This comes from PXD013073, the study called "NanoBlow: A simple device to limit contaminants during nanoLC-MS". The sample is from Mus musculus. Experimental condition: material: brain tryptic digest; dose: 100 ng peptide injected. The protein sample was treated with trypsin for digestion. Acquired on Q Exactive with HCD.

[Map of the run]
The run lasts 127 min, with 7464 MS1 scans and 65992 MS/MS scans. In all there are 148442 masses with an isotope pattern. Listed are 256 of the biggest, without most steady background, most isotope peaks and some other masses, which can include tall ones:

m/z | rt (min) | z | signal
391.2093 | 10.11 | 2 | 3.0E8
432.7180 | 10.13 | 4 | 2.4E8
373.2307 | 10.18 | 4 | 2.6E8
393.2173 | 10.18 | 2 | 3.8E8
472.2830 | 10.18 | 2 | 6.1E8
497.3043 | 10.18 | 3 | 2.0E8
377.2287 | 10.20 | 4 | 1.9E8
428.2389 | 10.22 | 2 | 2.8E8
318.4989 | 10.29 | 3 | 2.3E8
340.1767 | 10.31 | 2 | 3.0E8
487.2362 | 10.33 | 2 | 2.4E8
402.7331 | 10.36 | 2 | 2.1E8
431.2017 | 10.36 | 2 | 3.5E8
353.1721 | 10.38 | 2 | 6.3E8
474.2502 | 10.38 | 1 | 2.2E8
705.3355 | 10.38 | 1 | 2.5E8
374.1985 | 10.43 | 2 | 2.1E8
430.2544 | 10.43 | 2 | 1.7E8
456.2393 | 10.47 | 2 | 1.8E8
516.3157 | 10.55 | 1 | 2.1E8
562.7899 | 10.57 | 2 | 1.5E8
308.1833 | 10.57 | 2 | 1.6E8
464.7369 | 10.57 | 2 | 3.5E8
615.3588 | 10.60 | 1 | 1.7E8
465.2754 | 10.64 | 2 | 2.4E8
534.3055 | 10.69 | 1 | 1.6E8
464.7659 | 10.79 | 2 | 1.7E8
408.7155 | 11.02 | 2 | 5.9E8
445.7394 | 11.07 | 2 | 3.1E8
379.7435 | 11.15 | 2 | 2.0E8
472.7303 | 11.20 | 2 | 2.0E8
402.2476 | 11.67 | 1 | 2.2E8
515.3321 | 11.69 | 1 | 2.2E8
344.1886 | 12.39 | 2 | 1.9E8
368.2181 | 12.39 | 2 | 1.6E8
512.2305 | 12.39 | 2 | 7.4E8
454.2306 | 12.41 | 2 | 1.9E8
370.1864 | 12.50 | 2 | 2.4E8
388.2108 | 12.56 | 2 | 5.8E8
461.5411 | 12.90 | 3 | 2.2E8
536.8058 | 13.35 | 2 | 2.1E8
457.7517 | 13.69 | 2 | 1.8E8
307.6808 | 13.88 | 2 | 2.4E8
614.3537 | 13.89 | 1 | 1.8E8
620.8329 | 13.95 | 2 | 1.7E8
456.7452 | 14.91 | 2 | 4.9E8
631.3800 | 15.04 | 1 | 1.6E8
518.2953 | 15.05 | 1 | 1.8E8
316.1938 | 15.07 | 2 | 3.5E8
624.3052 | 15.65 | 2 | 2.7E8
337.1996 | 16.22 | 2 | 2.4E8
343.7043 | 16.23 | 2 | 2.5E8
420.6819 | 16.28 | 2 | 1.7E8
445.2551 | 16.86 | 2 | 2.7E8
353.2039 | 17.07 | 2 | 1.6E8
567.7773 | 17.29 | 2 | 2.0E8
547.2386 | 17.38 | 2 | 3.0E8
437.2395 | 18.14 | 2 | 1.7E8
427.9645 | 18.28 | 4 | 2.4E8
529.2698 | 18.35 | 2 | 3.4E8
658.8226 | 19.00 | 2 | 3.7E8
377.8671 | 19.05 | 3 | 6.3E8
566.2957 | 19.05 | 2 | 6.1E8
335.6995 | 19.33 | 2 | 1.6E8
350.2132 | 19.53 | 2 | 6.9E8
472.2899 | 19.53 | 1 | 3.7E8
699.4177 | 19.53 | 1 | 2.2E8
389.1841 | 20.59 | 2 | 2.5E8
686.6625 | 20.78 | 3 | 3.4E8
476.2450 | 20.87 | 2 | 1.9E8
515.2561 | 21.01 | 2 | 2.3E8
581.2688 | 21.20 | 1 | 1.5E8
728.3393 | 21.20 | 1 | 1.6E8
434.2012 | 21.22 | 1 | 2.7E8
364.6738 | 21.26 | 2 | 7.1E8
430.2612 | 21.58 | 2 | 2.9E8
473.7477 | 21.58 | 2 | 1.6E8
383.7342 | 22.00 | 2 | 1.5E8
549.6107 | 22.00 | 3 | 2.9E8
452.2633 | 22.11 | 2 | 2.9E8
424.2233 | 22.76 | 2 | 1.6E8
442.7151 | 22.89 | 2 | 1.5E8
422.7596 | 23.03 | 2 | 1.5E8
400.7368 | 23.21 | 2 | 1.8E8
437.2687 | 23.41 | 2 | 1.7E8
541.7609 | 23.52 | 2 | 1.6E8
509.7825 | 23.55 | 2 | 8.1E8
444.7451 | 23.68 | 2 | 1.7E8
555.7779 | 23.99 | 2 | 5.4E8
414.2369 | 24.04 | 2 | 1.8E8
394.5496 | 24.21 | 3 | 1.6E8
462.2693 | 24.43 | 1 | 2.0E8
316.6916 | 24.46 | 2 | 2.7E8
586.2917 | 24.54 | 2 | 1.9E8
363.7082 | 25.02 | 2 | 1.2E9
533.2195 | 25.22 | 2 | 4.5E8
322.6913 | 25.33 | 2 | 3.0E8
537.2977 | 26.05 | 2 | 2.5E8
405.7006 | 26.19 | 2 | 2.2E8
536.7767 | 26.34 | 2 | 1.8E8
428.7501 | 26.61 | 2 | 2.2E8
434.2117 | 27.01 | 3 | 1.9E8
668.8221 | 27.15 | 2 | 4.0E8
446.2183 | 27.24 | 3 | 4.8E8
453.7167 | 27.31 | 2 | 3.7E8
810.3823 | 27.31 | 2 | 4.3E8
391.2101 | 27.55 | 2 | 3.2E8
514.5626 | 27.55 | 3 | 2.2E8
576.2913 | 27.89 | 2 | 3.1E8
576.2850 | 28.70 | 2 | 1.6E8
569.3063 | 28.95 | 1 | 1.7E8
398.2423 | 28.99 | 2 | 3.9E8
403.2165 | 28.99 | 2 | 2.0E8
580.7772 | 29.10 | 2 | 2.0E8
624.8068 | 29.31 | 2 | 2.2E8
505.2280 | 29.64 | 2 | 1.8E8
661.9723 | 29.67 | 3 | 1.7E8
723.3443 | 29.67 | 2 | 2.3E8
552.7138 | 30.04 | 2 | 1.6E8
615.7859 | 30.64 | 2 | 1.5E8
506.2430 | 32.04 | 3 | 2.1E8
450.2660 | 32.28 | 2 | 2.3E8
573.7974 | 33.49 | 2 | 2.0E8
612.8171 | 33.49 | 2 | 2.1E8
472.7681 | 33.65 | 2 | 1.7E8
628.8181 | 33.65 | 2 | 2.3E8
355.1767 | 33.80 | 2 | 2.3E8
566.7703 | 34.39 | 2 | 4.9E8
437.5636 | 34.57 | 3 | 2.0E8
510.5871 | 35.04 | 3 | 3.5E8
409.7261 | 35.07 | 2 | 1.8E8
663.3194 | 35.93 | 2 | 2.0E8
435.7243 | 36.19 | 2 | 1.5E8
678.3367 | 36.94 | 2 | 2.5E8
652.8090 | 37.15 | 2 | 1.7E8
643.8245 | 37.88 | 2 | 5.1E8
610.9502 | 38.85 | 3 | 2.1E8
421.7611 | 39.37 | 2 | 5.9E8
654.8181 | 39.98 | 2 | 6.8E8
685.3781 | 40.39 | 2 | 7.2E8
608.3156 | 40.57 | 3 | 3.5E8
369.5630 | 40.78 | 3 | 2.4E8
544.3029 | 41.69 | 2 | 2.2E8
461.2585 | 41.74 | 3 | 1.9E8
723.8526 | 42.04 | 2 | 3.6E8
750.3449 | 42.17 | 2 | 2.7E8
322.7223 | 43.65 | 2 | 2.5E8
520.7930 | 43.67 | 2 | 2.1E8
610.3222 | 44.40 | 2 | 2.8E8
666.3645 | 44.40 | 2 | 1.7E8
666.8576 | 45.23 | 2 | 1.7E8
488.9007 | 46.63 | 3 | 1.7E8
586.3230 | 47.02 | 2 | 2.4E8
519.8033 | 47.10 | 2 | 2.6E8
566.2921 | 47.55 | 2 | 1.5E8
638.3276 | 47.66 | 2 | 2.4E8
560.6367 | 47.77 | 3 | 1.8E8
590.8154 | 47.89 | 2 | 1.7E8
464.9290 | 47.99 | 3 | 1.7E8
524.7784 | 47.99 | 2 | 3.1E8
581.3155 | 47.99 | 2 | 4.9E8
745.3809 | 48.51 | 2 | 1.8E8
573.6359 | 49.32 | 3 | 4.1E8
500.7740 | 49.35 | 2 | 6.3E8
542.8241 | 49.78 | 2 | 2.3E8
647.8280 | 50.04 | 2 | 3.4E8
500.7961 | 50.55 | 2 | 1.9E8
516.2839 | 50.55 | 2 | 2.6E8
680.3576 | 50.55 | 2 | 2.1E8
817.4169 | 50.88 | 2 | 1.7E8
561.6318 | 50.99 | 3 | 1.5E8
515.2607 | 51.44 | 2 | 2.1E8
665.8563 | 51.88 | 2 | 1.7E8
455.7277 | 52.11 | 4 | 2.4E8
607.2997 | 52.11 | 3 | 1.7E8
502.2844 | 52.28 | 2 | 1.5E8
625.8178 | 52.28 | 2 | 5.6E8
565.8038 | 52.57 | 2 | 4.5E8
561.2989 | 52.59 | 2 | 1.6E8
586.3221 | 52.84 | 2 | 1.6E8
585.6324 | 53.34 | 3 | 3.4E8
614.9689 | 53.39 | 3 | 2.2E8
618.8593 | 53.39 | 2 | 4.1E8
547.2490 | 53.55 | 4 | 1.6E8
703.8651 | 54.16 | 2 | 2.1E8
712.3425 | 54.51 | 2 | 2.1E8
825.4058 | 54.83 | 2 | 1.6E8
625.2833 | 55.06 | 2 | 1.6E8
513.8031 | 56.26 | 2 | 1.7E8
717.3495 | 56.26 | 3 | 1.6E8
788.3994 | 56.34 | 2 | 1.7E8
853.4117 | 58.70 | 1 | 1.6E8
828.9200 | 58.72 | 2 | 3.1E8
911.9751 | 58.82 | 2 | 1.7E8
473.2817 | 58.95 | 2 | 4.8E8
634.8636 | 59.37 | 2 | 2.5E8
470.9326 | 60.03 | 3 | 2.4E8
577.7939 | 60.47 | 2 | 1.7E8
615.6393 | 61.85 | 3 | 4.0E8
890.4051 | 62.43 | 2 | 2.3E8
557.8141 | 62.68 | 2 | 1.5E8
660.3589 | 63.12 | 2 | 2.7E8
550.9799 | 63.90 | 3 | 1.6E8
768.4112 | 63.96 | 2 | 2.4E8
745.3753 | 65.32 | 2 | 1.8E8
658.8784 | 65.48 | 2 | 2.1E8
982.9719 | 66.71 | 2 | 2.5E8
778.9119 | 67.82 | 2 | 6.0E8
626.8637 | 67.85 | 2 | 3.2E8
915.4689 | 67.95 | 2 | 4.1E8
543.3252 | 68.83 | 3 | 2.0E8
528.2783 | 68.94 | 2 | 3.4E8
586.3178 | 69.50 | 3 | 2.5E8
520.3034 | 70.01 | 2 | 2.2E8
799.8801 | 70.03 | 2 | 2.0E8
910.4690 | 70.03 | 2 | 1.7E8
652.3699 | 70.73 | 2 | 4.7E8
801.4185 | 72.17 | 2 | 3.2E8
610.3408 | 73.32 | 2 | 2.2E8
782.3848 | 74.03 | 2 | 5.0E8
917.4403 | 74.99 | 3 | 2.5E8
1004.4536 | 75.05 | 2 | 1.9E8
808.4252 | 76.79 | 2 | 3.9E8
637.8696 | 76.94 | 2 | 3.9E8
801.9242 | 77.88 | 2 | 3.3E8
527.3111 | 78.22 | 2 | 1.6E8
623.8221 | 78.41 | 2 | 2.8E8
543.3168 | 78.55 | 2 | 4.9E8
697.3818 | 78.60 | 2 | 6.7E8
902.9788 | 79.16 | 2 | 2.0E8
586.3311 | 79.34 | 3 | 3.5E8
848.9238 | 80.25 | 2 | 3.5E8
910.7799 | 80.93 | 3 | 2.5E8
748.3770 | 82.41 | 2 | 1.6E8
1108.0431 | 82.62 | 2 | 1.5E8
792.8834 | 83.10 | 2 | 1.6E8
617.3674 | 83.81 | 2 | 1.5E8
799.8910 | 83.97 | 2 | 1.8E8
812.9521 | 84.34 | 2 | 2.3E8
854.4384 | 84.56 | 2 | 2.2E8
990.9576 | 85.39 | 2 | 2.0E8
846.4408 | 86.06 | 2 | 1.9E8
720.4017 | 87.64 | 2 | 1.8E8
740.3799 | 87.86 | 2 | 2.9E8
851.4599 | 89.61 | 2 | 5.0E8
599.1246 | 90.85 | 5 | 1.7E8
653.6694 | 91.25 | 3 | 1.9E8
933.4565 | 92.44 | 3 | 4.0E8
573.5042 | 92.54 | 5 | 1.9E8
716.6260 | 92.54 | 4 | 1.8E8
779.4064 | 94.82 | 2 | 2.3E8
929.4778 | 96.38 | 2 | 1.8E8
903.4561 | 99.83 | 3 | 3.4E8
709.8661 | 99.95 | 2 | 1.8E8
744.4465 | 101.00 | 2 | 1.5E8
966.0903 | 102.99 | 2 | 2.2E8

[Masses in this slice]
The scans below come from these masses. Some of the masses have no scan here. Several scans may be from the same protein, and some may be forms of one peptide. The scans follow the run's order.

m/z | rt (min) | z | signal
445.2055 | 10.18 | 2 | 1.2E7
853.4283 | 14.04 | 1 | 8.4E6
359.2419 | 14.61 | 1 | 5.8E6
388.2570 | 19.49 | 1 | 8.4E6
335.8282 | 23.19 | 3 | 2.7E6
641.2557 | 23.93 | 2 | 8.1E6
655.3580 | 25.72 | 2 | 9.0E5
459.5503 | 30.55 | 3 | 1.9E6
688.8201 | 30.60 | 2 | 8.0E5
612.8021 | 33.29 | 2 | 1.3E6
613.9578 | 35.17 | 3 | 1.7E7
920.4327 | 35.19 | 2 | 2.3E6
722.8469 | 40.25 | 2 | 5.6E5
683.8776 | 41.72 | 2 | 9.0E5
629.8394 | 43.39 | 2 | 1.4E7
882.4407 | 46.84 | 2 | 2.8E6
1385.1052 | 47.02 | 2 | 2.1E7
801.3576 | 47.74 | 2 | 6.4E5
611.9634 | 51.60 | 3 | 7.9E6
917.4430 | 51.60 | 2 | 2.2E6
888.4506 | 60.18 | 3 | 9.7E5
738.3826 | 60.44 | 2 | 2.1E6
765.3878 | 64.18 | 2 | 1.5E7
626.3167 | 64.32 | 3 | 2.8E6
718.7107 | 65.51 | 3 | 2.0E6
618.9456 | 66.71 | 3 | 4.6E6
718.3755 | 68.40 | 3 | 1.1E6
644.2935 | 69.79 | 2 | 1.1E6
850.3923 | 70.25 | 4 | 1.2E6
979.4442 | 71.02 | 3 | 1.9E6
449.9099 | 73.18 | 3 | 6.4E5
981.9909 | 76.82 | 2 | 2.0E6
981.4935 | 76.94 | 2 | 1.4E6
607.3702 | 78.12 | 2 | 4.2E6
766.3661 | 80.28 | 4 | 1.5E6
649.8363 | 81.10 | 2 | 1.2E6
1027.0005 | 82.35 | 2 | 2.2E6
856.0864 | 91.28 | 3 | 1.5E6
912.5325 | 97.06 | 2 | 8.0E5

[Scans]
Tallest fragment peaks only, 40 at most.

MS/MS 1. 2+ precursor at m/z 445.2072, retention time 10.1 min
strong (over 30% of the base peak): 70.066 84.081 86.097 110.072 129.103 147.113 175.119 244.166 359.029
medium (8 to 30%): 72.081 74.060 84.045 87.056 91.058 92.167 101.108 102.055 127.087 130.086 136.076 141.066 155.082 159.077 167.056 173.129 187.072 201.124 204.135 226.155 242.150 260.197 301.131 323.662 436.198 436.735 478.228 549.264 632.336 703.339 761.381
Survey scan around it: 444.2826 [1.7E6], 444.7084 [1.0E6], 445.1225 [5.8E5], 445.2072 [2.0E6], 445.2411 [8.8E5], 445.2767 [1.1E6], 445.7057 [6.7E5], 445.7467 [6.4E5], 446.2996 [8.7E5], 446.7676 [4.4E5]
Peak labels:
- y1+, 175.119
- y4+, 478.228
- y5+, 549.264
- y6++, 323.662
- y7+, 703.339
- b2+, 187.072
- a2+, 159.077
- parent-H2O++, 436.198
- imm. P, 70.066
- imm. T, 74.060
- imm. E-H2O, 84.045
- imm. E, 102.055
Top candidate: GEGPASTDR
Probability correct: 99%

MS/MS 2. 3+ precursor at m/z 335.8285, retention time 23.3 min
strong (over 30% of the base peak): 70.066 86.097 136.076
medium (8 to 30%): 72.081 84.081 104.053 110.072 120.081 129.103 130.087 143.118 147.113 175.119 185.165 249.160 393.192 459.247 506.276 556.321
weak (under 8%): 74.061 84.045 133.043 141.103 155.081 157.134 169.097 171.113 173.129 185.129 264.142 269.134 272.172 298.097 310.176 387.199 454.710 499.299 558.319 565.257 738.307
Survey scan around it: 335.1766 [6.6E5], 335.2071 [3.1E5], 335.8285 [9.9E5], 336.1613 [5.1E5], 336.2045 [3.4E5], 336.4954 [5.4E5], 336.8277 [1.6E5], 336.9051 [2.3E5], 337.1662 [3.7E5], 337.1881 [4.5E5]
Peak labels:
- y1+, 147.113
- y1++, 74.061
- y2+, 310.176
- y5+, 738.307
- y7++, 454.710
- b2+, 155.081
- b5+, 565.257
- y1-H2O+, 129.103
- y1-NH3+, 130.087
- int GL-CO, 143.118
- int GL, 171.113
- int C[Carbamidomethyl]H, 298.097
- imm. P, 70.066
- imm. K-NH3, 84.081
- imm. L/I, 86.097
- imm. M, 104.053
- imm. H, 110.072
- imm. C(cam), 133.043
- imm. Y, 136.076
Top candidate: PGLC[Carbamidomethyl]HMYK
Probability correct: 85%
Other candidates: something unlisted, 15%

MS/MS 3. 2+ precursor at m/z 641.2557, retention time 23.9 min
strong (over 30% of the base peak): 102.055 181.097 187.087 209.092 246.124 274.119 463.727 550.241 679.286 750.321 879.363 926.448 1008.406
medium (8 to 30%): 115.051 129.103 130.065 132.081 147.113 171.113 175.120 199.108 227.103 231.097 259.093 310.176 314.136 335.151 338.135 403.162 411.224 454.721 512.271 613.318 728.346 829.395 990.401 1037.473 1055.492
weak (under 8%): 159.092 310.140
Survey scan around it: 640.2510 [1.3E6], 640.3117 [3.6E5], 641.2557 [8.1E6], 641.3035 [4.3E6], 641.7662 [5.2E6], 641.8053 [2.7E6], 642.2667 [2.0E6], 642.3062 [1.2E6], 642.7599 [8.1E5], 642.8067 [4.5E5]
Peak labels:
- y1+, 175.120
- y2+, 335.151
- y4+, 550.241
- y5+, 679.286
- y6+, 750.321
- y7+, 879.363
- y8+, 1008.406
- b2+, 274.119
- b3+, 403.162
- y8-H2O+, 990.401
- a2+, 246.124
- int EE-CO, 231.097
- int EE, 259.093
- imm. E, 102.055
- imm. W, 159.092
Top candidate: SWEEAESQC[Carbamidomethyl]R
Probability correct: 90%
Likely co-fragmented peptide: EPEPTDTTTYK (2+), giving y1+ 147.113, b2+ 227.103, y2+ 310.176, y3+ 411.224, y4+ 512.271, y5+ 613.318, y6+ 728.346, y7+ 829.395, y8+ 926.448, y9+ 1055.492

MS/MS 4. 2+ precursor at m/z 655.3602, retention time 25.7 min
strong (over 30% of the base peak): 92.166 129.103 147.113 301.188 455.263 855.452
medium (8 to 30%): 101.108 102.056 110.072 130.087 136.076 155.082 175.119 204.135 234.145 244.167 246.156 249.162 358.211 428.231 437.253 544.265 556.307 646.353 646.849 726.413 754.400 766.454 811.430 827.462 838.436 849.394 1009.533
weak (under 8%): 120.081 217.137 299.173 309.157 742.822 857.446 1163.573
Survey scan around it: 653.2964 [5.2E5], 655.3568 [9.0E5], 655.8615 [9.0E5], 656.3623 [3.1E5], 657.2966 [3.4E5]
Peak labels:
- y1+, 147.113
- y2+, 204.135
- y3+, 301.188
- y4+, 358.211
- y5+, 455.263
- y6+, 556.307
- y8+, 766.454
- b4+, 544.265
- b6+, 754.400
- b7+, 855.452
- b7++, 428.231
- b9+, 1009.533
- y1-H2O+, 129.103
- y1-NH3+, 130.087
- b7-NH3+, 838.436
- a6+, 726.413
- a7+, 827.462
- parent-H2O++, 646.353
- parent-NH3++, 646.849
- int PG, 155.082
- int PGPG, 309.157
- imm. K, 101.108
Top candidate: RQVC[Carbamidomethyl]PLTPGPGK
Probability correct: 99%

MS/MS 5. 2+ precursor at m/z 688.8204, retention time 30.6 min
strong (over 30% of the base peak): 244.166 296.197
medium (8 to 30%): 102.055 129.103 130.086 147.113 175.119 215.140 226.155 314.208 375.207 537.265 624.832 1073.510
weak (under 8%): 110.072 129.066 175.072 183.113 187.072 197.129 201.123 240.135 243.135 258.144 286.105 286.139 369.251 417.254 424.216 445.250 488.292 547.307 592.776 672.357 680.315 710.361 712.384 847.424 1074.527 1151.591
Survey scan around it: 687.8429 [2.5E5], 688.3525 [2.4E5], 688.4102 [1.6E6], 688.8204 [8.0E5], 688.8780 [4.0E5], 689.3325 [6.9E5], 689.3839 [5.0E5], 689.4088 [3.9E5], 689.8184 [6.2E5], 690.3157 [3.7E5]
Peak labels:
- y1+, 175.119
- y4+, 547.307
- y5+, 710.361
- y6+, 847.424
- y6++, 424.216
- y8+, 1073.510
- y8++, 537.265
- b2+, 175.072
- y9-H2O++, 592.776
- b3-H2O+, 286.105
- parent-NH3++, 680.315
- imm. E, 102.055
- imm. H, 110.072
Top candidate: SSEPEHYC[Carbamidomethyl]LVR
Probability correct: 99%

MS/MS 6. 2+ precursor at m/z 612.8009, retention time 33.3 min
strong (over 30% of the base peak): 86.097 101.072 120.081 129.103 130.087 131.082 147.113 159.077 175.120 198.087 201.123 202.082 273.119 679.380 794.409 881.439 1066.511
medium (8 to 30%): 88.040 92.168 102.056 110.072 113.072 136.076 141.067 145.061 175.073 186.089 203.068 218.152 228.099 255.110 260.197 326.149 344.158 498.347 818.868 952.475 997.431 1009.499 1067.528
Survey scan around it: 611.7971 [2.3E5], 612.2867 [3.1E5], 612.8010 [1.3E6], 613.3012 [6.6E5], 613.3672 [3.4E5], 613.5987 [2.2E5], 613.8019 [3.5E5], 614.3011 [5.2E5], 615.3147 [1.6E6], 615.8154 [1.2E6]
Peak labels:
- y1+, 147.113
- y2+, 260.197
- y7+, 679.380
- y8+, 794.409
- y9+, 881.439
- y10+, 952.475
- y11+, 1009.499
- y12+, 1066.511
- b2+, 159.077
- b4+, 273.119
- b5+, 344.158
- y1-H2O+, 129.103
- y1-NH3+, 130.087
- b2-H2O+, 141.067
- b3-H2O+, 198.087
- b4-H2O+, 255.110
- b5-H2O+, 326.149
- a2+, 131.082
- int SG, 145.061
- int SD-CO, 175.073
- int GGA, 186.089
- int SGG, 202.082
- int SD, 203.068
- imm. L/I, 86.097
- imm. D, 88.040
- imm. F, 120.081
Top candidate: ASGGASDGGFSAIK
Probability correct: 99%

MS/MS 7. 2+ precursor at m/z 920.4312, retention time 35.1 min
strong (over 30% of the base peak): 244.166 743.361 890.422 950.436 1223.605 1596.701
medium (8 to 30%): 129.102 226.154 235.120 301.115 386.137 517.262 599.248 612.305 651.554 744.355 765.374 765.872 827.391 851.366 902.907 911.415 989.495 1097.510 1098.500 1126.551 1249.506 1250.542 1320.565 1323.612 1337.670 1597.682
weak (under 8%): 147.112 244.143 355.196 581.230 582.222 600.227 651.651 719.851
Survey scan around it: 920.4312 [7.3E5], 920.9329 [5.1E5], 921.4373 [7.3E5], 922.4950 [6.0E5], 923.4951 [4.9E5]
Peak labels:
- y1+, 147.112
- y2+, 244.166
- y5+, 517.262
- y7+, 743.361
- y8+, 890.422
- y9+, 989.495
- y10+, 1126.551
- y11+, 1223.605
- y11++, 612.305
- y12+, 1337.670
- y13++, 719.851
- y16++, 827.391
- b4+, 301.115
- b9+, 851.366
- b10+, 950.436
- b11+, 1097.510
- b13+, 1323.612
- b16+, 1596.701
- y1-H2O+, 129.102
- y2-H2O+, 226.154
- y3-H2O+, 355.196
- b7-H2O+, 599.248
- b7-NH3+, 600.227
- parent-H2O++, 911.415
- int PH, 235.120
Top candidate: GEGGTTNPHVFPEGSEPK
Probability correct: 99%

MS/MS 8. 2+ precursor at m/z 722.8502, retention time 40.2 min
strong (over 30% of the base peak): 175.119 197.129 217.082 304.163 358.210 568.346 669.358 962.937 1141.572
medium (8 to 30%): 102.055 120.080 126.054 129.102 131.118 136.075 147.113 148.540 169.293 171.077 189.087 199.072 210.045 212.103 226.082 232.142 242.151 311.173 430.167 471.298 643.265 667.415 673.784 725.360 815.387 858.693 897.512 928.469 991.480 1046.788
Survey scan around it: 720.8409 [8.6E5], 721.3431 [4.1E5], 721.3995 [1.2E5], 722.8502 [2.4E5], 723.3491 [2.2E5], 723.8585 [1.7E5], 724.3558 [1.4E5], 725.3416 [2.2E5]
Peak labels:
- y1+, 147.113
- y3+, 358.210
- y4+, 471.298
- y5+, 568.346
- y6+, 667.415
- y8+, 897.512
- y10+, 1141.572
- b2+, 217.082
- y1-H2O+, 129.102
- b2-H2O+, 199.072
- a1+, 102.055
- a2+, 189.087
Top candidate: ESSEDTEVPLPNK
Probability correct: 99%

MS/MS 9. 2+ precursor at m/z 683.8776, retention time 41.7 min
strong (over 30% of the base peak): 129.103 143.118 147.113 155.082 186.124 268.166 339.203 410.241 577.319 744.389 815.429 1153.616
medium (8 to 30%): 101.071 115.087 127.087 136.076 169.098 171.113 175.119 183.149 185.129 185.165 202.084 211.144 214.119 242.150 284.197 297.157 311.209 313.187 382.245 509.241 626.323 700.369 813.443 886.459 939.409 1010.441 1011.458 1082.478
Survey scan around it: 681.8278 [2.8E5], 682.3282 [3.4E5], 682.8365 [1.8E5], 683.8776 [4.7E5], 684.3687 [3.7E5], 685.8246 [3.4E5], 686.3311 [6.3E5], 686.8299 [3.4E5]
Peak labels:
- y1+, 147.113
- y7+, 744.389
- y8+, 815.429
- y9+, 886.459
- y12+, 1153.616
- y12++, 577.319
- b2+, 214.119
- y1-H2O+, 129.103
- a2+, 186.124
- int GLA, 242.150
- int PGL, 268.166
- int GLAA, 313.187
- int PGLA, 339.203
- int PGLAA, 410.241
- imm. Q, 101.071
Top candidate: NVPGLAAPSSPTQK
Probability correct: 90%
Likely co-fragmented peptide: GILAADESVGSM[Oxidation]AK (2+), giving b2+ 171.113, b3+ 284.197, y5+ 509.241, y9+ 939.409, y10+ 1010.441

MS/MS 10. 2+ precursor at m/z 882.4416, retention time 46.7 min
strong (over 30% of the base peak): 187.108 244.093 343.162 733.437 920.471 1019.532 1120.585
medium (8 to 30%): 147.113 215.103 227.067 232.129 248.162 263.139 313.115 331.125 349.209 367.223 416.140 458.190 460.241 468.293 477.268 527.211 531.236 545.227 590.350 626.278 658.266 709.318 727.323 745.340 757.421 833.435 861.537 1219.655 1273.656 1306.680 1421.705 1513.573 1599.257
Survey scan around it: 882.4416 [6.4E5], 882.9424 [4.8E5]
Peak labels:
- y1+, 147.113
- y2+, 248.162
- y3+, 349.209
- y4+, 477.268
- y5+, 590.350
- y7+, 833.435
- y8+, 920.471
- y9+, 1019.532
- y10+, 1120.585
- y11+, 1219.655
- y12+, 1306.680
- y13+, 1421.705
- b2+, 215.103
- b3+, 343.162
- b4+, 458.190
- b5+, 545.227
- b7+, 745.340
- y4-NH3+, 460.241
- b5-H2O+, 527.211
- b6-H2O+, 626.278
- b7-H2O+, 727.323
- a2+, 187.108
- int QD, 244.093
- int QDS-H2O, 313.115
- int QDS, 331.125
Top candidate: DVQDSVTVSNEIQTTK
Probability correct: 99%

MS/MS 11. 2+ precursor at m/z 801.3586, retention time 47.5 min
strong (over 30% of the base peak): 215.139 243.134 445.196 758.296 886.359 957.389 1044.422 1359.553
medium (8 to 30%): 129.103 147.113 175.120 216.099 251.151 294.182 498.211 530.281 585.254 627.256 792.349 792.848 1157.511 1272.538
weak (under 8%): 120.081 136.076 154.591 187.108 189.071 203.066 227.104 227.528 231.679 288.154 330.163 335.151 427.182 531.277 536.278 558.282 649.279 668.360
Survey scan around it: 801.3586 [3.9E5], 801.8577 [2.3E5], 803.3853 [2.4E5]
Peak labels:
- y1+, 175.120
- y2+, 335.151
- y3+, 498.211
- y4+, 627.256
- y5+, 758.296
- y6+, 886.359
- y7+, 957.389
- y8+, 1044.422
- y9+, 1157.511
- y10+, 1272.538
- y11+, 1359.553
- b2+, 243.134
- b3+, 330.163
- b4+, 445.196
- b5+, 558.282
- b4-H2O+, 427.182
- a2+, 215.139
- a5+, 530.281
- parent-H2O++, 792.349
- parent-NH3++, 792.848
- int SD, 203.066
- imm. Y, 136.076
Top candidate: LESDISAQMEYC[Carbamidomethyl]R
Probability correct: 99%

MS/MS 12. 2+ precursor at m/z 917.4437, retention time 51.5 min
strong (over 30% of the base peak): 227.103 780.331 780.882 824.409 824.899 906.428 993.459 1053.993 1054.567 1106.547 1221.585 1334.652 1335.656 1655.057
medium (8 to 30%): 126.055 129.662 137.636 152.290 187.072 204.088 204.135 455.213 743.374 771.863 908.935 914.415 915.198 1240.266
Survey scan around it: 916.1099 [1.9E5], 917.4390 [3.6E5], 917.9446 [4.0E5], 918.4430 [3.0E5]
Peak labels:
- y2+, 204.135
- y7+, 743.374
- y8+, 906.428
- y9+, 993.459
- y10+, 1106.547
- y11+, 1221.585
- y12+, 1334.652
- y14++, 780.882
- y15++, 824.409
- b2+, 187.072
- y14-H2O++, 771.863
- int PE, 227.103
- int PELD, 455.213
- y12+ isotope, 1335.656
Top candidate: GESPELDLSYSHSDLGK
Probability correct: 90%

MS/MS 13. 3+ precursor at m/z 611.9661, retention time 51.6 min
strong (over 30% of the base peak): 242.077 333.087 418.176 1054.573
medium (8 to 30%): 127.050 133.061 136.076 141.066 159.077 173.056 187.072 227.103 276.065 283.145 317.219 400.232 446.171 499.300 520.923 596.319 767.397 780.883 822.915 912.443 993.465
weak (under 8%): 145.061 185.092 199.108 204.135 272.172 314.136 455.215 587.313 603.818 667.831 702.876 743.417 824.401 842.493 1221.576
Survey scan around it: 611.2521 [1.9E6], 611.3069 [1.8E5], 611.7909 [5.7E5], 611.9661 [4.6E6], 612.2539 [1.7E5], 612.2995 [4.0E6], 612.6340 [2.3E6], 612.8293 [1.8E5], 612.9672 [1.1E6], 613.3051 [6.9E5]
The same neutral mass as scan 12, in a different charge state and at about the same time. Shared peaks include that scan's b2+, y2+, y9+, y11+, y14++ and y15++.
Peak labels:
- y2+, 204.135
- y3+, 317.219
- y9+, 993.465
- y11+, 1221.576
- y12++, 667.831
- y14++, 780.883
- y14+++, 520.923
- y15++, 824.401
- b2+, 187.072
- a2+, 159.077
- imm. Y, 136.076
Top candidate: GESPELDLSYSHSDLGK
Probability correct: 90%
Likely co-fragmented peptide: GDQENVHPDVMLVQPR (3+), giving b2+ 173.056, y2+ 272.172, y3+ 400.232, y4+ 499.300, y7+ 842.493, y9+ 1054.573

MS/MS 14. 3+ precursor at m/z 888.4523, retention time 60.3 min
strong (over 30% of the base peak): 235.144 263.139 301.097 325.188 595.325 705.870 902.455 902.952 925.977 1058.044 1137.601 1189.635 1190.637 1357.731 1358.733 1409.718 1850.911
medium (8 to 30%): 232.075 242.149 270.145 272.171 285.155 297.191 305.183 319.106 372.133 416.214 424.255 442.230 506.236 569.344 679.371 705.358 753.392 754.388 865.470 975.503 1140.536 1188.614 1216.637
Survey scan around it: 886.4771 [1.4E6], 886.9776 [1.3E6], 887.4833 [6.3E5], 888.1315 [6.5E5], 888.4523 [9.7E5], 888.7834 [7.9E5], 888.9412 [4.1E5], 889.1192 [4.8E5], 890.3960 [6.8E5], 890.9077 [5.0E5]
Peak labels:
- y2+, 272.171
- y5+, 569.344
- y13+, 1409.718
- y13++, 705.358
- y17+, 1850.911
- y17++, 925.977
- y18++, 975.503
- y22++, 1137.601
- y24++, 1216.637
- b2+, 232.075
- b3+, 319.106
- b3-H2O+, 301.097
- b4-H2O+, 372.133
- int PGGL, 325.188
- int KPPT, 424.255
- int PSEK, 442.230
Top candidate: AC[Carbamidomethyl]SAPGGLVPSEKPPTMSQAQPSIPR
Probability correct: 90%

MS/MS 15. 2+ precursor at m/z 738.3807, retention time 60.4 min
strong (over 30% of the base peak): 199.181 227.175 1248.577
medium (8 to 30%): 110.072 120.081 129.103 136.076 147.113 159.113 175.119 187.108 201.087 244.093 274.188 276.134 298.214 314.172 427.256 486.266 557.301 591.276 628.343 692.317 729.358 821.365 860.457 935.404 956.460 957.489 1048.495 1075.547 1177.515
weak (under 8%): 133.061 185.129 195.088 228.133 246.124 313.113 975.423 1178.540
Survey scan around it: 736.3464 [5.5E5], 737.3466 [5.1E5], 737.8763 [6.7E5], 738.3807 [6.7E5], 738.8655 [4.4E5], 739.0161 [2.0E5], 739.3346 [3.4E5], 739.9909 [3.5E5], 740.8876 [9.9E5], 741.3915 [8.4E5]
Peak labels:
- y1+, 175.119
- y7+, 860.457
- y9+, 1075.547
- b3-NH3+, 313.113
- parent-H2O++, 729.358
Top candidate: QSNASQALC[Carbamidomethyl]DIIR
Probability correct: 70%
Other candidates: something unlisted, 30%

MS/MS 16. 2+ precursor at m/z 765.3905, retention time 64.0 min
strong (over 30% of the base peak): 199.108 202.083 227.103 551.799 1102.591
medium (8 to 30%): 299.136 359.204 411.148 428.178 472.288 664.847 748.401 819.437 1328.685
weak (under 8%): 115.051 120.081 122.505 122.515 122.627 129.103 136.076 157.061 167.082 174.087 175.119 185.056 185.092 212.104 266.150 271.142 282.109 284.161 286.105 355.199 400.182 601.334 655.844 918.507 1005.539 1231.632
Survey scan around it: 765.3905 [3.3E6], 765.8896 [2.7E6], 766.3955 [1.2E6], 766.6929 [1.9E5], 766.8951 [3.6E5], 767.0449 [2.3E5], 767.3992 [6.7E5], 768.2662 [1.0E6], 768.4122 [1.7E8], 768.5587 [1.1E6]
Peak labels:
- y1+, 175.119
- y3+, 359.204
- y4+, 472.288
- y5+, 601.334
- y6+, 748.401
- y7+, 819.437
- y8+, 918.507
- y9+, 1005.539
- y10+, 1102.591
- y10++, 551.799
- y11+, 1231.632
- y12+, 1328.685
- y12++, 664.847
- b2+, 202.083
- b3+, 299.136
- b4+, 428.178
- y12-H2O++, 655.844
- b2-NH3+, 185.056
- b3-NH3+, 282.109
- b4-NH3+, 411.148
- a2+, 174.087
- a3+, 271.142
- a4+, 400.182
- int PS-H2O, 167.082
- int PS, 185.092
- int PE-CO, 199.108
- int NP, 212.104
- int PE, 227.103
- int PSV-H2O, 266.150
- int PSV, 284.161
- int PSVA, 355.199
- imm. F, 120.081
Top candidate: SNPEPSVAFELPSR
Probability correct: 99%

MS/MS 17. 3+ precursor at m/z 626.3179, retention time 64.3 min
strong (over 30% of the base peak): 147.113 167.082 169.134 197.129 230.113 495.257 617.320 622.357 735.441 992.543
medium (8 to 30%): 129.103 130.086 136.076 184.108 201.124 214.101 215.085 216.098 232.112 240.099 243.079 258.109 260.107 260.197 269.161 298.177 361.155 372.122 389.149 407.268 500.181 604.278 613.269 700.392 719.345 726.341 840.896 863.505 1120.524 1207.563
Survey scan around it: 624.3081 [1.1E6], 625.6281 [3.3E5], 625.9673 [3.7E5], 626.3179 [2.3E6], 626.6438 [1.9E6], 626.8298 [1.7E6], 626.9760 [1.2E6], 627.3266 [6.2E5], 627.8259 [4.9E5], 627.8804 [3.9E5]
Peak labels:
- y10++, 617.320
- b13++, 726.341
- imm. Y, 136.076
Top candidate: QFNPGVKSGNQYMLHR as its M+1 isotope
Probability correct: 25%
Other candidates: TGSGAVRFC[Carbamidomethyl]DRC[Carbamidomethyl]HLIK, 25%; something unlisted, 50%
More than one sequence is compatible with the scan.

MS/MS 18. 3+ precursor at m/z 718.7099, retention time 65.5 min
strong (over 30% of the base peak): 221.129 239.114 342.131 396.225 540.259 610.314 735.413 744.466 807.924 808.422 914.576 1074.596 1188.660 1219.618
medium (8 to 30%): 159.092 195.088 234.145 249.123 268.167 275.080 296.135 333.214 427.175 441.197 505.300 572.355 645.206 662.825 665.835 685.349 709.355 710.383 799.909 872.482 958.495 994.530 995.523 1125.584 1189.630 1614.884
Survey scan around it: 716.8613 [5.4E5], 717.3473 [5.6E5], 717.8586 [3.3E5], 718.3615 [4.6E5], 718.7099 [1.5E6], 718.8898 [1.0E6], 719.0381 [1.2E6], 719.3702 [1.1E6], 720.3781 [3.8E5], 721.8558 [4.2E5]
Peak labels:
- y5+, 572.355
- y6+, 735.413
- y7+, 872.482
- y10+, 1219.618
- y10++, 610.314
- y14++, 807.924
- y17++, 958.495
- b2+, 239.114
- b3+, 296.135
- b4+, 427.175
- b5+, 540.259
- y11-NH3++, 665.835
- int LPG, 268.167
- int PGLQ, 396.225
- y14++ isotope, 808.422
Top candidate: THGMLPGLQPYSHYALNVR
Probability correct: 90%

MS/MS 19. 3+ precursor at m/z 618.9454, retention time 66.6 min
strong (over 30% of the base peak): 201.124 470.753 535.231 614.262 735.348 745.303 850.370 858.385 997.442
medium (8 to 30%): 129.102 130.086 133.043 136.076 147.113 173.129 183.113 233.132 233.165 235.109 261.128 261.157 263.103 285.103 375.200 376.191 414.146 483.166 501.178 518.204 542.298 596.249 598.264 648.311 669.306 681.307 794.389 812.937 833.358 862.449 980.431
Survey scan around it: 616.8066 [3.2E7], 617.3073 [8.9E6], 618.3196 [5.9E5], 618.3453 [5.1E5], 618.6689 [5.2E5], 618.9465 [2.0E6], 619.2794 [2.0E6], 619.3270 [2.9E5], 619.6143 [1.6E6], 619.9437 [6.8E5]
Peak labels:
- y1+, 147.113
- y2+, 261.157
- y3+, 375.200
- y4+, 535.231
- y5+, 648.311
- y6+, 735.348
- y7+, 850.370
- y8+, 997.442
- b2+, 285.103
- b3+, 414.146
- b4+, 501.178
- b5+, 614.262
- b6+, 745.303
- b7+, 858.385
- y1-H2O+, 129.102
- y1-NH3+, 130.086
- y4-NH3+, 518.204
- b4-H2O+, 483.166
- b5-H2O+, 596.249
- b6-CH4SO+, 681.307
- b7-CH4SO+, 794.389
- int SL-CO, 173.129
- int SL-H2O, 183.113
- int SL, 201.124
- int FD-CO, 235.109
- int FD, 263.103
- imm. C(cam), 133.043
Top candidate: M[Oxidation]HESLMLFDSIC[Carbamidomethyl]NNK
Probability correct: 99%

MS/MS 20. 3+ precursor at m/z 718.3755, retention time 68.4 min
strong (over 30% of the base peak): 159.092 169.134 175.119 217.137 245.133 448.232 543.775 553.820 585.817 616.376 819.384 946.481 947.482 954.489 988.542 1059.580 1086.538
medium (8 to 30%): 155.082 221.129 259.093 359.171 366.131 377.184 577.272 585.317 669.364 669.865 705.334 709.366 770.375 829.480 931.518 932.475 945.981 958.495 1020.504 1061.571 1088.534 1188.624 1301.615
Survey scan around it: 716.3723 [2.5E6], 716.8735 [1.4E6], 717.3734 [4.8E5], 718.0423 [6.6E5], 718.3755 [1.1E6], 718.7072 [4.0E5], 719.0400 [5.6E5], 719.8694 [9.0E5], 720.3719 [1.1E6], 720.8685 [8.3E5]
Peak labels:
- y1+, 175.119
- y3+, 448.232
- y4+, 577.272
- y5+, 705.334
- y6+, 819.384
- y7+, 932.475
- y9+, 1086.538
- y9++, 543.775
- y11+, 1301.615
- y13++, 770.375
- y17++, 954.489
- b2+, 245.133
- y17-NH3++, 945.981
- a2+, 217.137
- y17-NH3++ isotope, 946.481
Top candidate: LMAALLHTNTPGINQELC[Carbamidomethyl]R as its M+1 isotope
Probability correct: 99%

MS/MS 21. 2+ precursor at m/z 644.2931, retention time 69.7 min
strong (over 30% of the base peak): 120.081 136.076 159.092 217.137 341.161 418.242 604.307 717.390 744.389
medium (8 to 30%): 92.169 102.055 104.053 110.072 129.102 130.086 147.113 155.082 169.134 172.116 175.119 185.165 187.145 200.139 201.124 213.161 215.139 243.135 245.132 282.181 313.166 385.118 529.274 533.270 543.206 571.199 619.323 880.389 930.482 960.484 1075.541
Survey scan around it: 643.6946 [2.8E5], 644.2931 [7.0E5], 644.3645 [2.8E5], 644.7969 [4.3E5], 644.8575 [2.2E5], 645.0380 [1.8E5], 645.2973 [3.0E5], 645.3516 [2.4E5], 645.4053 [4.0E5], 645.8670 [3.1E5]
Peak labels:
- y1+, 175.119
- y4+, 418.242
- y5+, 533.270
- y6+, 604.307
- y7+, 717.390
- y9+, 960.484
- y10++, 529.274
- b4+, 385.118
- b5+, 571.199
- a5+, 543.206
- int PG, 155.082
- int PGW, 341.161
- imm. W, 159.092
Top candidate: C[Pyro-carbamidomethyl]SPGWLADGSVR
Probability correct: 75%
Other candidates: something unlisted, 25%

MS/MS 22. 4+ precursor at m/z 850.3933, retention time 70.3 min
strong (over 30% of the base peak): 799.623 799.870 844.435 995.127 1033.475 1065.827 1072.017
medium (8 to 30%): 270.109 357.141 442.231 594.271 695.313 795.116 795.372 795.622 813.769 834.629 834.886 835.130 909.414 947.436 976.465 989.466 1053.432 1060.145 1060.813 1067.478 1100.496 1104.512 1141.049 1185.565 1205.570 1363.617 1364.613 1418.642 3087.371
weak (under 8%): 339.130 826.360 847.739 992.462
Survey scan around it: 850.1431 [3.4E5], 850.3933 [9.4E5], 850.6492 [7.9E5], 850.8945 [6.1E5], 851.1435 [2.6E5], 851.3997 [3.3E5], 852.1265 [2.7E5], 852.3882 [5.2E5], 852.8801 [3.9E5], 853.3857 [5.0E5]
Peak labels:
- y5+, 594.271
- y6+, 695.313
- y7+, 826.360
- y15++, 844.435
- y19++, 1072.017
- y24++, 1363.617
- y24+++, 909.414
- y27+++, 995.127
- y28+++, 1033.475
- y29+++, 1065.827
- y29++++, 799.623
- int PDG, 270.109
- int PDGS, 357.141
- y29++++ isotope, 799.870
Top candidate: TTPDGSIGEMEHPENDLRPLPDVAMTGTC[Carbamidomethyl]TR as its M+1 isotope
Probability correct: 50%
Other candidates: TTPDGSIGEMEHPEN[Deamidated]DLRPLPDVAMTGTC[Carbamidomethyl]TR, 15%; something unlisted, 35%
The extra dalton could be deamidation or an isotope peak.

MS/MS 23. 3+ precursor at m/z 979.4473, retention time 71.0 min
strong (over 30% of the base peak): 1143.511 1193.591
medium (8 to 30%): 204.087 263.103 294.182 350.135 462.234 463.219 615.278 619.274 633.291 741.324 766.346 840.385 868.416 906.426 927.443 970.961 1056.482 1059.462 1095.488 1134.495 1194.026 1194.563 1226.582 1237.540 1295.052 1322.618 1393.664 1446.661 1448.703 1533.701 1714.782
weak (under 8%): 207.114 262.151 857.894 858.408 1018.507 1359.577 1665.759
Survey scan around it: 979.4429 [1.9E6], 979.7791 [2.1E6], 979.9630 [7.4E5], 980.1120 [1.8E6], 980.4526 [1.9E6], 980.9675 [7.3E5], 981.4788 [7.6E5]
Peak labels:
- y2+, 262.151
- y8+, 927.443
- y9+, 1056.482
- y11+, 1226.582
- y13+, 1446.661
- y14+, 1533.701
- y20++, 1059.462
- y22++, 1143.511
- y23++, 1194.026
- y24++, 1237.540
- y25++, 1295.052
- b4+, 463.219
- b9+, 906.426
- y6-NH3+, 766.346
- y22-H2O++, 1134.495
- y26-H2O++, 1359.577
- b6-H2O+, 633.291
- int FD, 263.103
- int SFD, 350.135
Top candidate: LSFDSTPASSTDGHSGYGLESGFC[Carbamidomethyl]TISR
Probability correct: 90%

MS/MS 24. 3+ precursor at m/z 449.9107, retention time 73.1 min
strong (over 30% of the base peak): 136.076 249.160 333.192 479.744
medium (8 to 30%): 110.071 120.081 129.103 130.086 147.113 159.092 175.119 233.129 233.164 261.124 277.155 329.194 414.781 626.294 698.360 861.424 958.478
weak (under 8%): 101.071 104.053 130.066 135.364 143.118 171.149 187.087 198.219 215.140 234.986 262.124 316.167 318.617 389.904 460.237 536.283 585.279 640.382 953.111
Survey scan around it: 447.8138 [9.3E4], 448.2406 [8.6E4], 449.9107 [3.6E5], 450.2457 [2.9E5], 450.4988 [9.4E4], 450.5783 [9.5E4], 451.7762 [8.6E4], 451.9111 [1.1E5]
Peak labels:
- y1+, 147.113
- y2+, 333.192
- y4+, 585.279
- y5+, 698.360
- y6+, 861.424
- y7+, 958.478
- y7++, 479.744
- y8++, 536.283
- b2+, 277.155
- y1-H2O+, 129.103
- y1-NH3+, 130.086
- y2-NH3+, 316.167
- a2+, 249.160
- int PY-CO, 233.129
- int PY, 261.124
- int PYLHD, 626.294
- imm. H, 110.071
- imm. Y, 136.076
- imm. W, 159.092
Top candidate: IYLPYLHDWK
Probability correct: 99%

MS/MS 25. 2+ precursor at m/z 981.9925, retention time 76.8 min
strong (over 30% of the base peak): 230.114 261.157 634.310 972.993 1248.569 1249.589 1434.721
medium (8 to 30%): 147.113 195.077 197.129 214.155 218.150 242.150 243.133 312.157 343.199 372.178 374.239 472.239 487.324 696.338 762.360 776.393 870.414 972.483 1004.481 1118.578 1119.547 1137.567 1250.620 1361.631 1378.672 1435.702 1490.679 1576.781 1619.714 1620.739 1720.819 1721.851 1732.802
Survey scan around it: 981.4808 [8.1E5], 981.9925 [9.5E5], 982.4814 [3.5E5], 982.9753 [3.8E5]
Peak labels:
- y1+, 147.113
- y2+, 261.157
- y3+, 374.239
- y4+, 487.324
- y6+, 776.393
- y10+, 1250.620
- y11+, 1378.672
- y12+, 1435.702
- y15+, 1721.851
- b2+, 242.150
- y11-NH3+, 1361.631
- b3-NH3+, 312.157
- b7-NH3+, 696.338
- a2+, 214.155
- parent-H2O++, 972.993
Top candidate: QLSAQGQMTQ[Deamidated]LC[Carbamidomethyl]ELINK
Probability correct: 45%
Other candidates: QLSAQGQ[Deamidated]MTQLC[Carbamidomethyl]ELINK, 25%; QLSAQGQMTQLC[Carbamidomethyl]ELINK as its M+1 isotope, 10%; something unlisted, 20%

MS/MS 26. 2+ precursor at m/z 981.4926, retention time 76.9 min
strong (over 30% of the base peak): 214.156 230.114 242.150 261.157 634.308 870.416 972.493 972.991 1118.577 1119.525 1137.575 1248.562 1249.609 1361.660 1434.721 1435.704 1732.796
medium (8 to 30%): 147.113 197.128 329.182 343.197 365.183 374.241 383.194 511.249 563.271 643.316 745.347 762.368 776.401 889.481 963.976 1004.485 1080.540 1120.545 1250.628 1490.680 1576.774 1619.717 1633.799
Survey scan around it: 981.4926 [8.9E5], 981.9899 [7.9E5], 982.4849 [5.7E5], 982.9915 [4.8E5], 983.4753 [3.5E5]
Peak labels:
- y1+, 147.113
- y2+, 261.157
- y3+, 374.241
- y6+, 776.401
- y7+, 889.481
- y9+, 1118.577
- y10+, 1249.609
- y12+, 1434.721
- y14+, 1633.799
- b2+, 242.150
- b3+, 329.182
- b4-NH3+, 383.194
- b5-NH3+, 511.249
- a2+, 214.156
- parent-H2O++, 972.493
- parent-NH3++, 972.991
Top candidate: QLSAQGQMTQLC[Carbamidomethyl]ELINK
Probability correct: 99%
Likely co-fragmented peptide: TQLEELEDELQATEDAK (2+), giving b2+ 230.114, b3+ 343.197, y5+ 563.271, y6+ 634.308, y7+ 762.368, y9+ 1004.485, y11+ 1248.562, y13+ 1490.680

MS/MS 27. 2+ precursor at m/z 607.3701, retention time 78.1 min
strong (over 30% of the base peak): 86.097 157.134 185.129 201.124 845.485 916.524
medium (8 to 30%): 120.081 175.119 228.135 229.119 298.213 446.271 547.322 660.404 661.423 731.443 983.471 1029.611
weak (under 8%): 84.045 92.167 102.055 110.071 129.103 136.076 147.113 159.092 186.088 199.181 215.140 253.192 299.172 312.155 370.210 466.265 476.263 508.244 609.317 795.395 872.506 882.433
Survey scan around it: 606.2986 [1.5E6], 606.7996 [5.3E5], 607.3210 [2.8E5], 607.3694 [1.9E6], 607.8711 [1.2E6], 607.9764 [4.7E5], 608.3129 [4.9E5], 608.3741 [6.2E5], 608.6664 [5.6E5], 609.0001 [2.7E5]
Peak labels:
- y1+, 175.119
- y4+, 446.271
- y5+, 547.322
- y6+, 660.404
- y7+, 731.443
- y8+, 845.485
- y9+, 916.524
- y10+, 1029.611
- b2+, 185.129
- b3+, 298.213
- b5-NH3+, 466.265
- a2+, 157.134
- int AN, 186.088
- int LT, 215.140
- int LAN, 299.172
- int LANA, 370.210
- imm. L/I, 86.097
Top candidate: ALLANALTSALR
Probability correct: 99%

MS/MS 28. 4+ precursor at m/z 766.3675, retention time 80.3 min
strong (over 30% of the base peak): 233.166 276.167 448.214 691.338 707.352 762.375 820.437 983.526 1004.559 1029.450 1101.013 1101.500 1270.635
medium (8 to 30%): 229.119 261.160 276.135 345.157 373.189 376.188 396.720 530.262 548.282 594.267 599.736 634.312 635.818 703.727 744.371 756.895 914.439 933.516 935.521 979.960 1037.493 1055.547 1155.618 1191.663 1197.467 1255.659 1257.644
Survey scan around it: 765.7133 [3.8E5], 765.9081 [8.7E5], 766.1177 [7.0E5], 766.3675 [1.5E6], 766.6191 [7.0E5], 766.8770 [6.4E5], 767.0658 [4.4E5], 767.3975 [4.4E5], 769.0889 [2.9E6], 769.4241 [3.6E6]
Peak labels:
- y2+, 276.167
- y4+, 448.214
- y6+, 634.312
- y7+, 691.338
- y8+, 762.375
- b6+, 594.267
- b7+, 707.352
- b8+, 820.437
- b9+, 933.516
- b10+, 1004.559
- b17++, 914.439
- b18++, 979.960
- b20++, 1101.500
- y3-H2O+, 373.189
- y5-NH3+, 530.262
- y8-H2O+, 744.371
- int EV, 229.119
Top candidate: VDAHGNILLAPMDVHN[Deamidated]EMNEVAGSVGDTR
Probability correct: 75%
Other candidates: something unlisted, 25%

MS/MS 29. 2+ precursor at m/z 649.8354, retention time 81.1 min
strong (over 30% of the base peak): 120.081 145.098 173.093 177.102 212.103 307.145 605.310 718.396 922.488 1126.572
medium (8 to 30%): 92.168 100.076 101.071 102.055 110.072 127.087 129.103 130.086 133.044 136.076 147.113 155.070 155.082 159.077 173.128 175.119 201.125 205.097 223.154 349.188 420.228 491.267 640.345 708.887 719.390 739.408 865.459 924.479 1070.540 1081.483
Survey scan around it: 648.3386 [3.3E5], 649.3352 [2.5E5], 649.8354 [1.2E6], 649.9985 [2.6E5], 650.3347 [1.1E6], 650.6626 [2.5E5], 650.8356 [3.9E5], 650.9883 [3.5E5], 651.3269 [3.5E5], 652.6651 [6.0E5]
Peak labels:
- y1+, 147.113
- y2+, 307.145
- y3+, 420.228
- y4+, 491.267
- y5+, 605.310
- y6+, 718.396
- y7+, 865.459
- y8+, 922.488
- y10+, 1126.572
- b2+, 173.093
- y1-H2O+, 129.103
- y1-NH3+, 130.086
- b2-H2O+, 155.082
- b3-H2O+, 212.103
- a2+, 145.098
- int TG, 159.077
- int GF-CO, 177.102
- int GF, 205.097
- imm. F, 120.081
- imm. C(cam), 133.044
Top candidate: ATGFGFLNALC[Carbamidomethyl]K
Probability correct: 99%

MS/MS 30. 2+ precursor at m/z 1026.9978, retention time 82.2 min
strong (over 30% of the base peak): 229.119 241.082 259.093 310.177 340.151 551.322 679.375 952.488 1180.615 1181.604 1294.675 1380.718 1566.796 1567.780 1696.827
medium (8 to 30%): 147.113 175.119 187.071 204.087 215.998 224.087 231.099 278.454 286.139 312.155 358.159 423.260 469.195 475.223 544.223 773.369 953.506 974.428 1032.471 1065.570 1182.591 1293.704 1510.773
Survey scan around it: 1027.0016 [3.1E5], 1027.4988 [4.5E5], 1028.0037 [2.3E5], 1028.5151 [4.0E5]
Peak labels:
- y1+, 147.113
- y2+, 310.177
- y3+, 423.260
- y4+, 551.322
- y5+, 679.375
- y7+, 952.488
- y8+, 1065.570
- y9+, 1180.615
- y10+, 1293.704
- y11+, 1380.718
- y13+, 1566.796
- b2+, 259.093
- b3+, 358.159
- b5+, 544.223
- b2-H2O+, 241.082
- b3-H2O+, 340.151
- b4-H2O+, 469.195
- a2+, 231.099
- int EG, 187.071
- int EV, 229.119
- int VEG, 286.139
Top candidate: EEVEGESLDLC[Carbamidomethyl]LQQLYK
Probability correct: 99%

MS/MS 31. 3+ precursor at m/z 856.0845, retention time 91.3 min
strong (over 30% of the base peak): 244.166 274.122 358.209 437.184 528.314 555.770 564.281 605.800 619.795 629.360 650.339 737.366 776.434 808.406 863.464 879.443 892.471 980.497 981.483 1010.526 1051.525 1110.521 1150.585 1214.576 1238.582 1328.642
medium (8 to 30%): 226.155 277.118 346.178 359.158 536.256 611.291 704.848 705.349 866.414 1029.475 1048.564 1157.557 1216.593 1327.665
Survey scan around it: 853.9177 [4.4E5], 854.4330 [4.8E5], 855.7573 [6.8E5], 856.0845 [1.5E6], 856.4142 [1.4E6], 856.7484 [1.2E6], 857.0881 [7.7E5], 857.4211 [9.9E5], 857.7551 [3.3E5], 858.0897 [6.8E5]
Peak labels:
- y2+, 244.166
- y3+, 358.209
- y5+, 528.314
- y6+, 629.360
- y7+, 776.434
- y8+, 863.464
- y9+, 1010.526
- y10+, 1157.557
- y11+, 1214.576
- y12+, 1327.665
- b9+, 981.483
- b10+, 1110.521
- b10++, 555.770
- b11+, 1238.582
- b11++, 619.795
- b13++, 704.848
- y2-H2O+, 226.155
- y11-CH4SO+, 1150.585
- b11-NH3++, 611.291
- int TEQ, 359.158
- b13++ isotope, 705.349
Top candidate: TPGTWSHITEQIGM[Oxidation]FSFTGLNPK as its M+1 isotope
Probability correct: 90%

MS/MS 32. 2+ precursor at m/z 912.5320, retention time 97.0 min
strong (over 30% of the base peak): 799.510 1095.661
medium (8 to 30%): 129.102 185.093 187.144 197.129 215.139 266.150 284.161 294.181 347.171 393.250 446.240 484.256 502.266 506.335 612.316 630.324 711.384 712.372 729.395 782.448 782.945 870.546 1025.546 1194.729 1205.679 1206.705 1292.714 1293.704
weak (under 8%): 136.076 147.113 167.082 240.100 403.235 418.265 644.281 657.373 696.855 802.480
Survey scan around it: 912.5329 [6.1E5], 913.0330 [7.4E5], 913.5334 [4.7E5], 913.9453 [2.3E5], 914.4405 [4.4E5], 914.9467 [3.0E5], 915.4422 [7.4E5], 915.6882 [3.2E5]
Peak labels:
- y1+, 147.113
- y2+, 294.181
- y3+, 393.250
- y4+, 506.335
- y7+, 799.510
- y8+, 870.546
- y10+, 1095.661
- y11+, 1194.729
- b2+, 185.093
- b3+, 284.161
- b5+, 502.266
- b6+, 630.324
- b7+, 729.395
- b10+, 1025.546
- y1-H2O+, 129.102
- b2-H2O+, 167.082
- b3-H2O+, 266.150
- b5-H2O+, 484.256
- b6-H2O+, 612.316
- b7-H2O+, 711.384
- b7-NH3+, 712.372
- int VP, 197.129
- int FAQ, 347.171
- int VFAQ, 446.240
Top candidate: PSVFAQVPQAPPVLVFK
Probability correct: 99%

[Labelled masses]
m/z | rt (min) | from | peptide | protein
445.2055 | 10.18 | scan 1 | GEGPASTDR | Nrcam
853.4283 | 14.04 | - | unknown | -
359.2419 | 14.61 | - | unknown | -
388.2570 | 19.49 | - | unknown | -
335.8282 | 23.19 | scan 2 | PGLC[Carbamidomethyl]HMYK | Mbp
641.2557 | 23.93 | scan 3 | SWEEAESQC[Carbamidomethyl]R | Bcan
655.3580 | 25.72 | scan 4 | RQVC[Carbamidomethyl]PLTPGPGK | C2cd2l
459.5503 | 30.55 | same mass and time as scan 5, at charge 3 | SSEPEHYC[Carbamidomethyl]LVR | Itpka
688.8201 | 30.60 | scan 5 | SSEPEHYC[Carbamidomethyl]LVR | Itpka
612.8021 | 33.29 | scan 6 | ASGGASDGGFSAIK | Prodh
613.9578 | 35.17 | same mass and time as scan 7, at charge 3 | GEGGTTNPHVFPEGSEPK | Otub1
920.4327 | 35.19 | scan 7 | GEGGTTNPHVFPEGSEPK | Otub1
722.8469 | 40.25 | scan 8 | ESSEDTEVPLPNK | Son
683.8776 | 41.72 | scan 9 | NVPGLAAPSSPTQK | Ppp6r2
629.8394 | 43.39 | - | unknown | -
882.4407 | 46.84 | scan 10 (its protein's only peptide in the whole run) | DVQDSVTVSNEIQTTK | Capza1 (rests on one peptide)
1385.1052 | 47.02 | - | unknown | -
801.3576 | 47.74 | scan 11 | LESDISAQMEYC[Carbamidomethyl]R | Fgb
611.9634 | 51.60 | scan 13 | GESPELDLSYSHSDLGK | Mag
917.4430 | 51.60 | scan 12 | GESPELDLSYSHSDLGK | Mag
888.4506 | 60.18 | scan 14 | AC[Carbamidomethyl]SAPGGLVPSEKPPTMSQAQPSIPR | C2cd2l
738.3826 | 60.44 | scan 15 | QSNASQALC[Carbamidomethyl]DIIR (uncertain) | Ppp6r2, if the peptide is right
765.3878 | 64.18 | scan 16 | SNPEPSVAFELPSR | Mag
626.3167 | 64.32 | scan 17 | QFNPGVKSGNQYMLHR as its M+1 isotope (only a guess) | Kng1, if the peptide is right
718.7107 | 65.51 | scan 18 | THGMLPGLQPYSHYALNVR | Nrcam
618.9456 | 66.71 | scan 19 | M[Oxidation]HESLMLFDSIC[Carbamidomethyl]NNK | Gnao1
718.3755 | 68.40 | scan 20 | LMAALLHTNTPGINQELC[Carbamidomethyl]R as its M+1 isotope | Ppp6r2
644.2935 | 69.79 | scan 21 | C[Pyro-carbamidomethyl]SPGWLADGSVR (uncertain) | Bcan, if the peptide is right
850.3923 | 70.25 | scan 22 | TTPDGSIGEMEHPENDLRPLPDVAMTGTC[Carbamidomethyl]TR as its M+1 isotope (uncertain) | Pcdh1, if the peptide is right
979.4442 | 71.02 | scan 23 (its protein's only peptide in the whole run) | LSFDSTPASSTDGHSGYGLESGFC[Carbamidomethyl]TISR | Cdc42ep1 (rests on one peptide)
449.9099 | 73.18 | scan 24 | IYLPYLHDWK | Tsg101
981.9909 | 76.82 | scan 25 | QLSAQGQMTQ[Deamidated]LC[Carbamidomethyl]ELINK (only a guess) | Cops3, if the peptide is right
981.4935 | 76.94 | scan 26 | QLSAQGQMTQLC[Carbamidomethyl]ELINK | Cops3
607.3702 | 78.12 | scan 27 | ALLANALTSALR | Tmem33
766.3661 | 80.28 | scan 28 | VDAHGNILLAPMDVHN[Deamidated]EMNEVAGSVGDTR (uncertain) | Gabrb3, if the peptide is right
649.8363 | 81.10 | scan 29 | ATGFGFLNALC[Carbamidomethyl]K | Sv2c
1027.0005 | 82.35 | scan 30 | EEVEGESLDLC[Carbamidomethyl]LQQLYK | Ppm1e
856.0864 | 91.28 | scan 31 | TPGTWSHITEQIGM[Oxidation]FSFTGLNPK as its M+1 isotope | Got1
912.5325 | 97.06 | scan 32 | PSVFAQVPQAPPVLVFK | Got1

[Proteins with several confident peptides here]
- Scans 1 and 18: 2 peptides of Neuronal cell adhesion molecule (Nrcam, Q810U4). These scans cover residues 905-923 and 929-937 of its 1256 residues.
- Scans 4 and 14: 2 peptides of Phospholipid transfer protein C2CD2L (C2cd2l, Q80X80). These scans cover residues 259-284 and 382-393 of its 706 residues.
- Scans 9 and 20: 2 peptides of Serine/threonine-protein phosphatase 6 regulatory subunit 2 (Ppp6r2, Q8R3Q2). These scans cover residues 349-367 and 661-674 of its 923 residues. Scan 15 may belong here too.
- Scans 12, 13 and 16: 2 peptides of Myelin-associated glycoprotein (Mag, P20917). These scans cover residues 436-449 and 589-605 of its 627 residues.
- Scans 31 and 32: 2 peptides of Aspartate aminotransferase, cytoplasmic (Got1, P05201). These scans cover residues 4-20 and 347-369 of its 413 residues.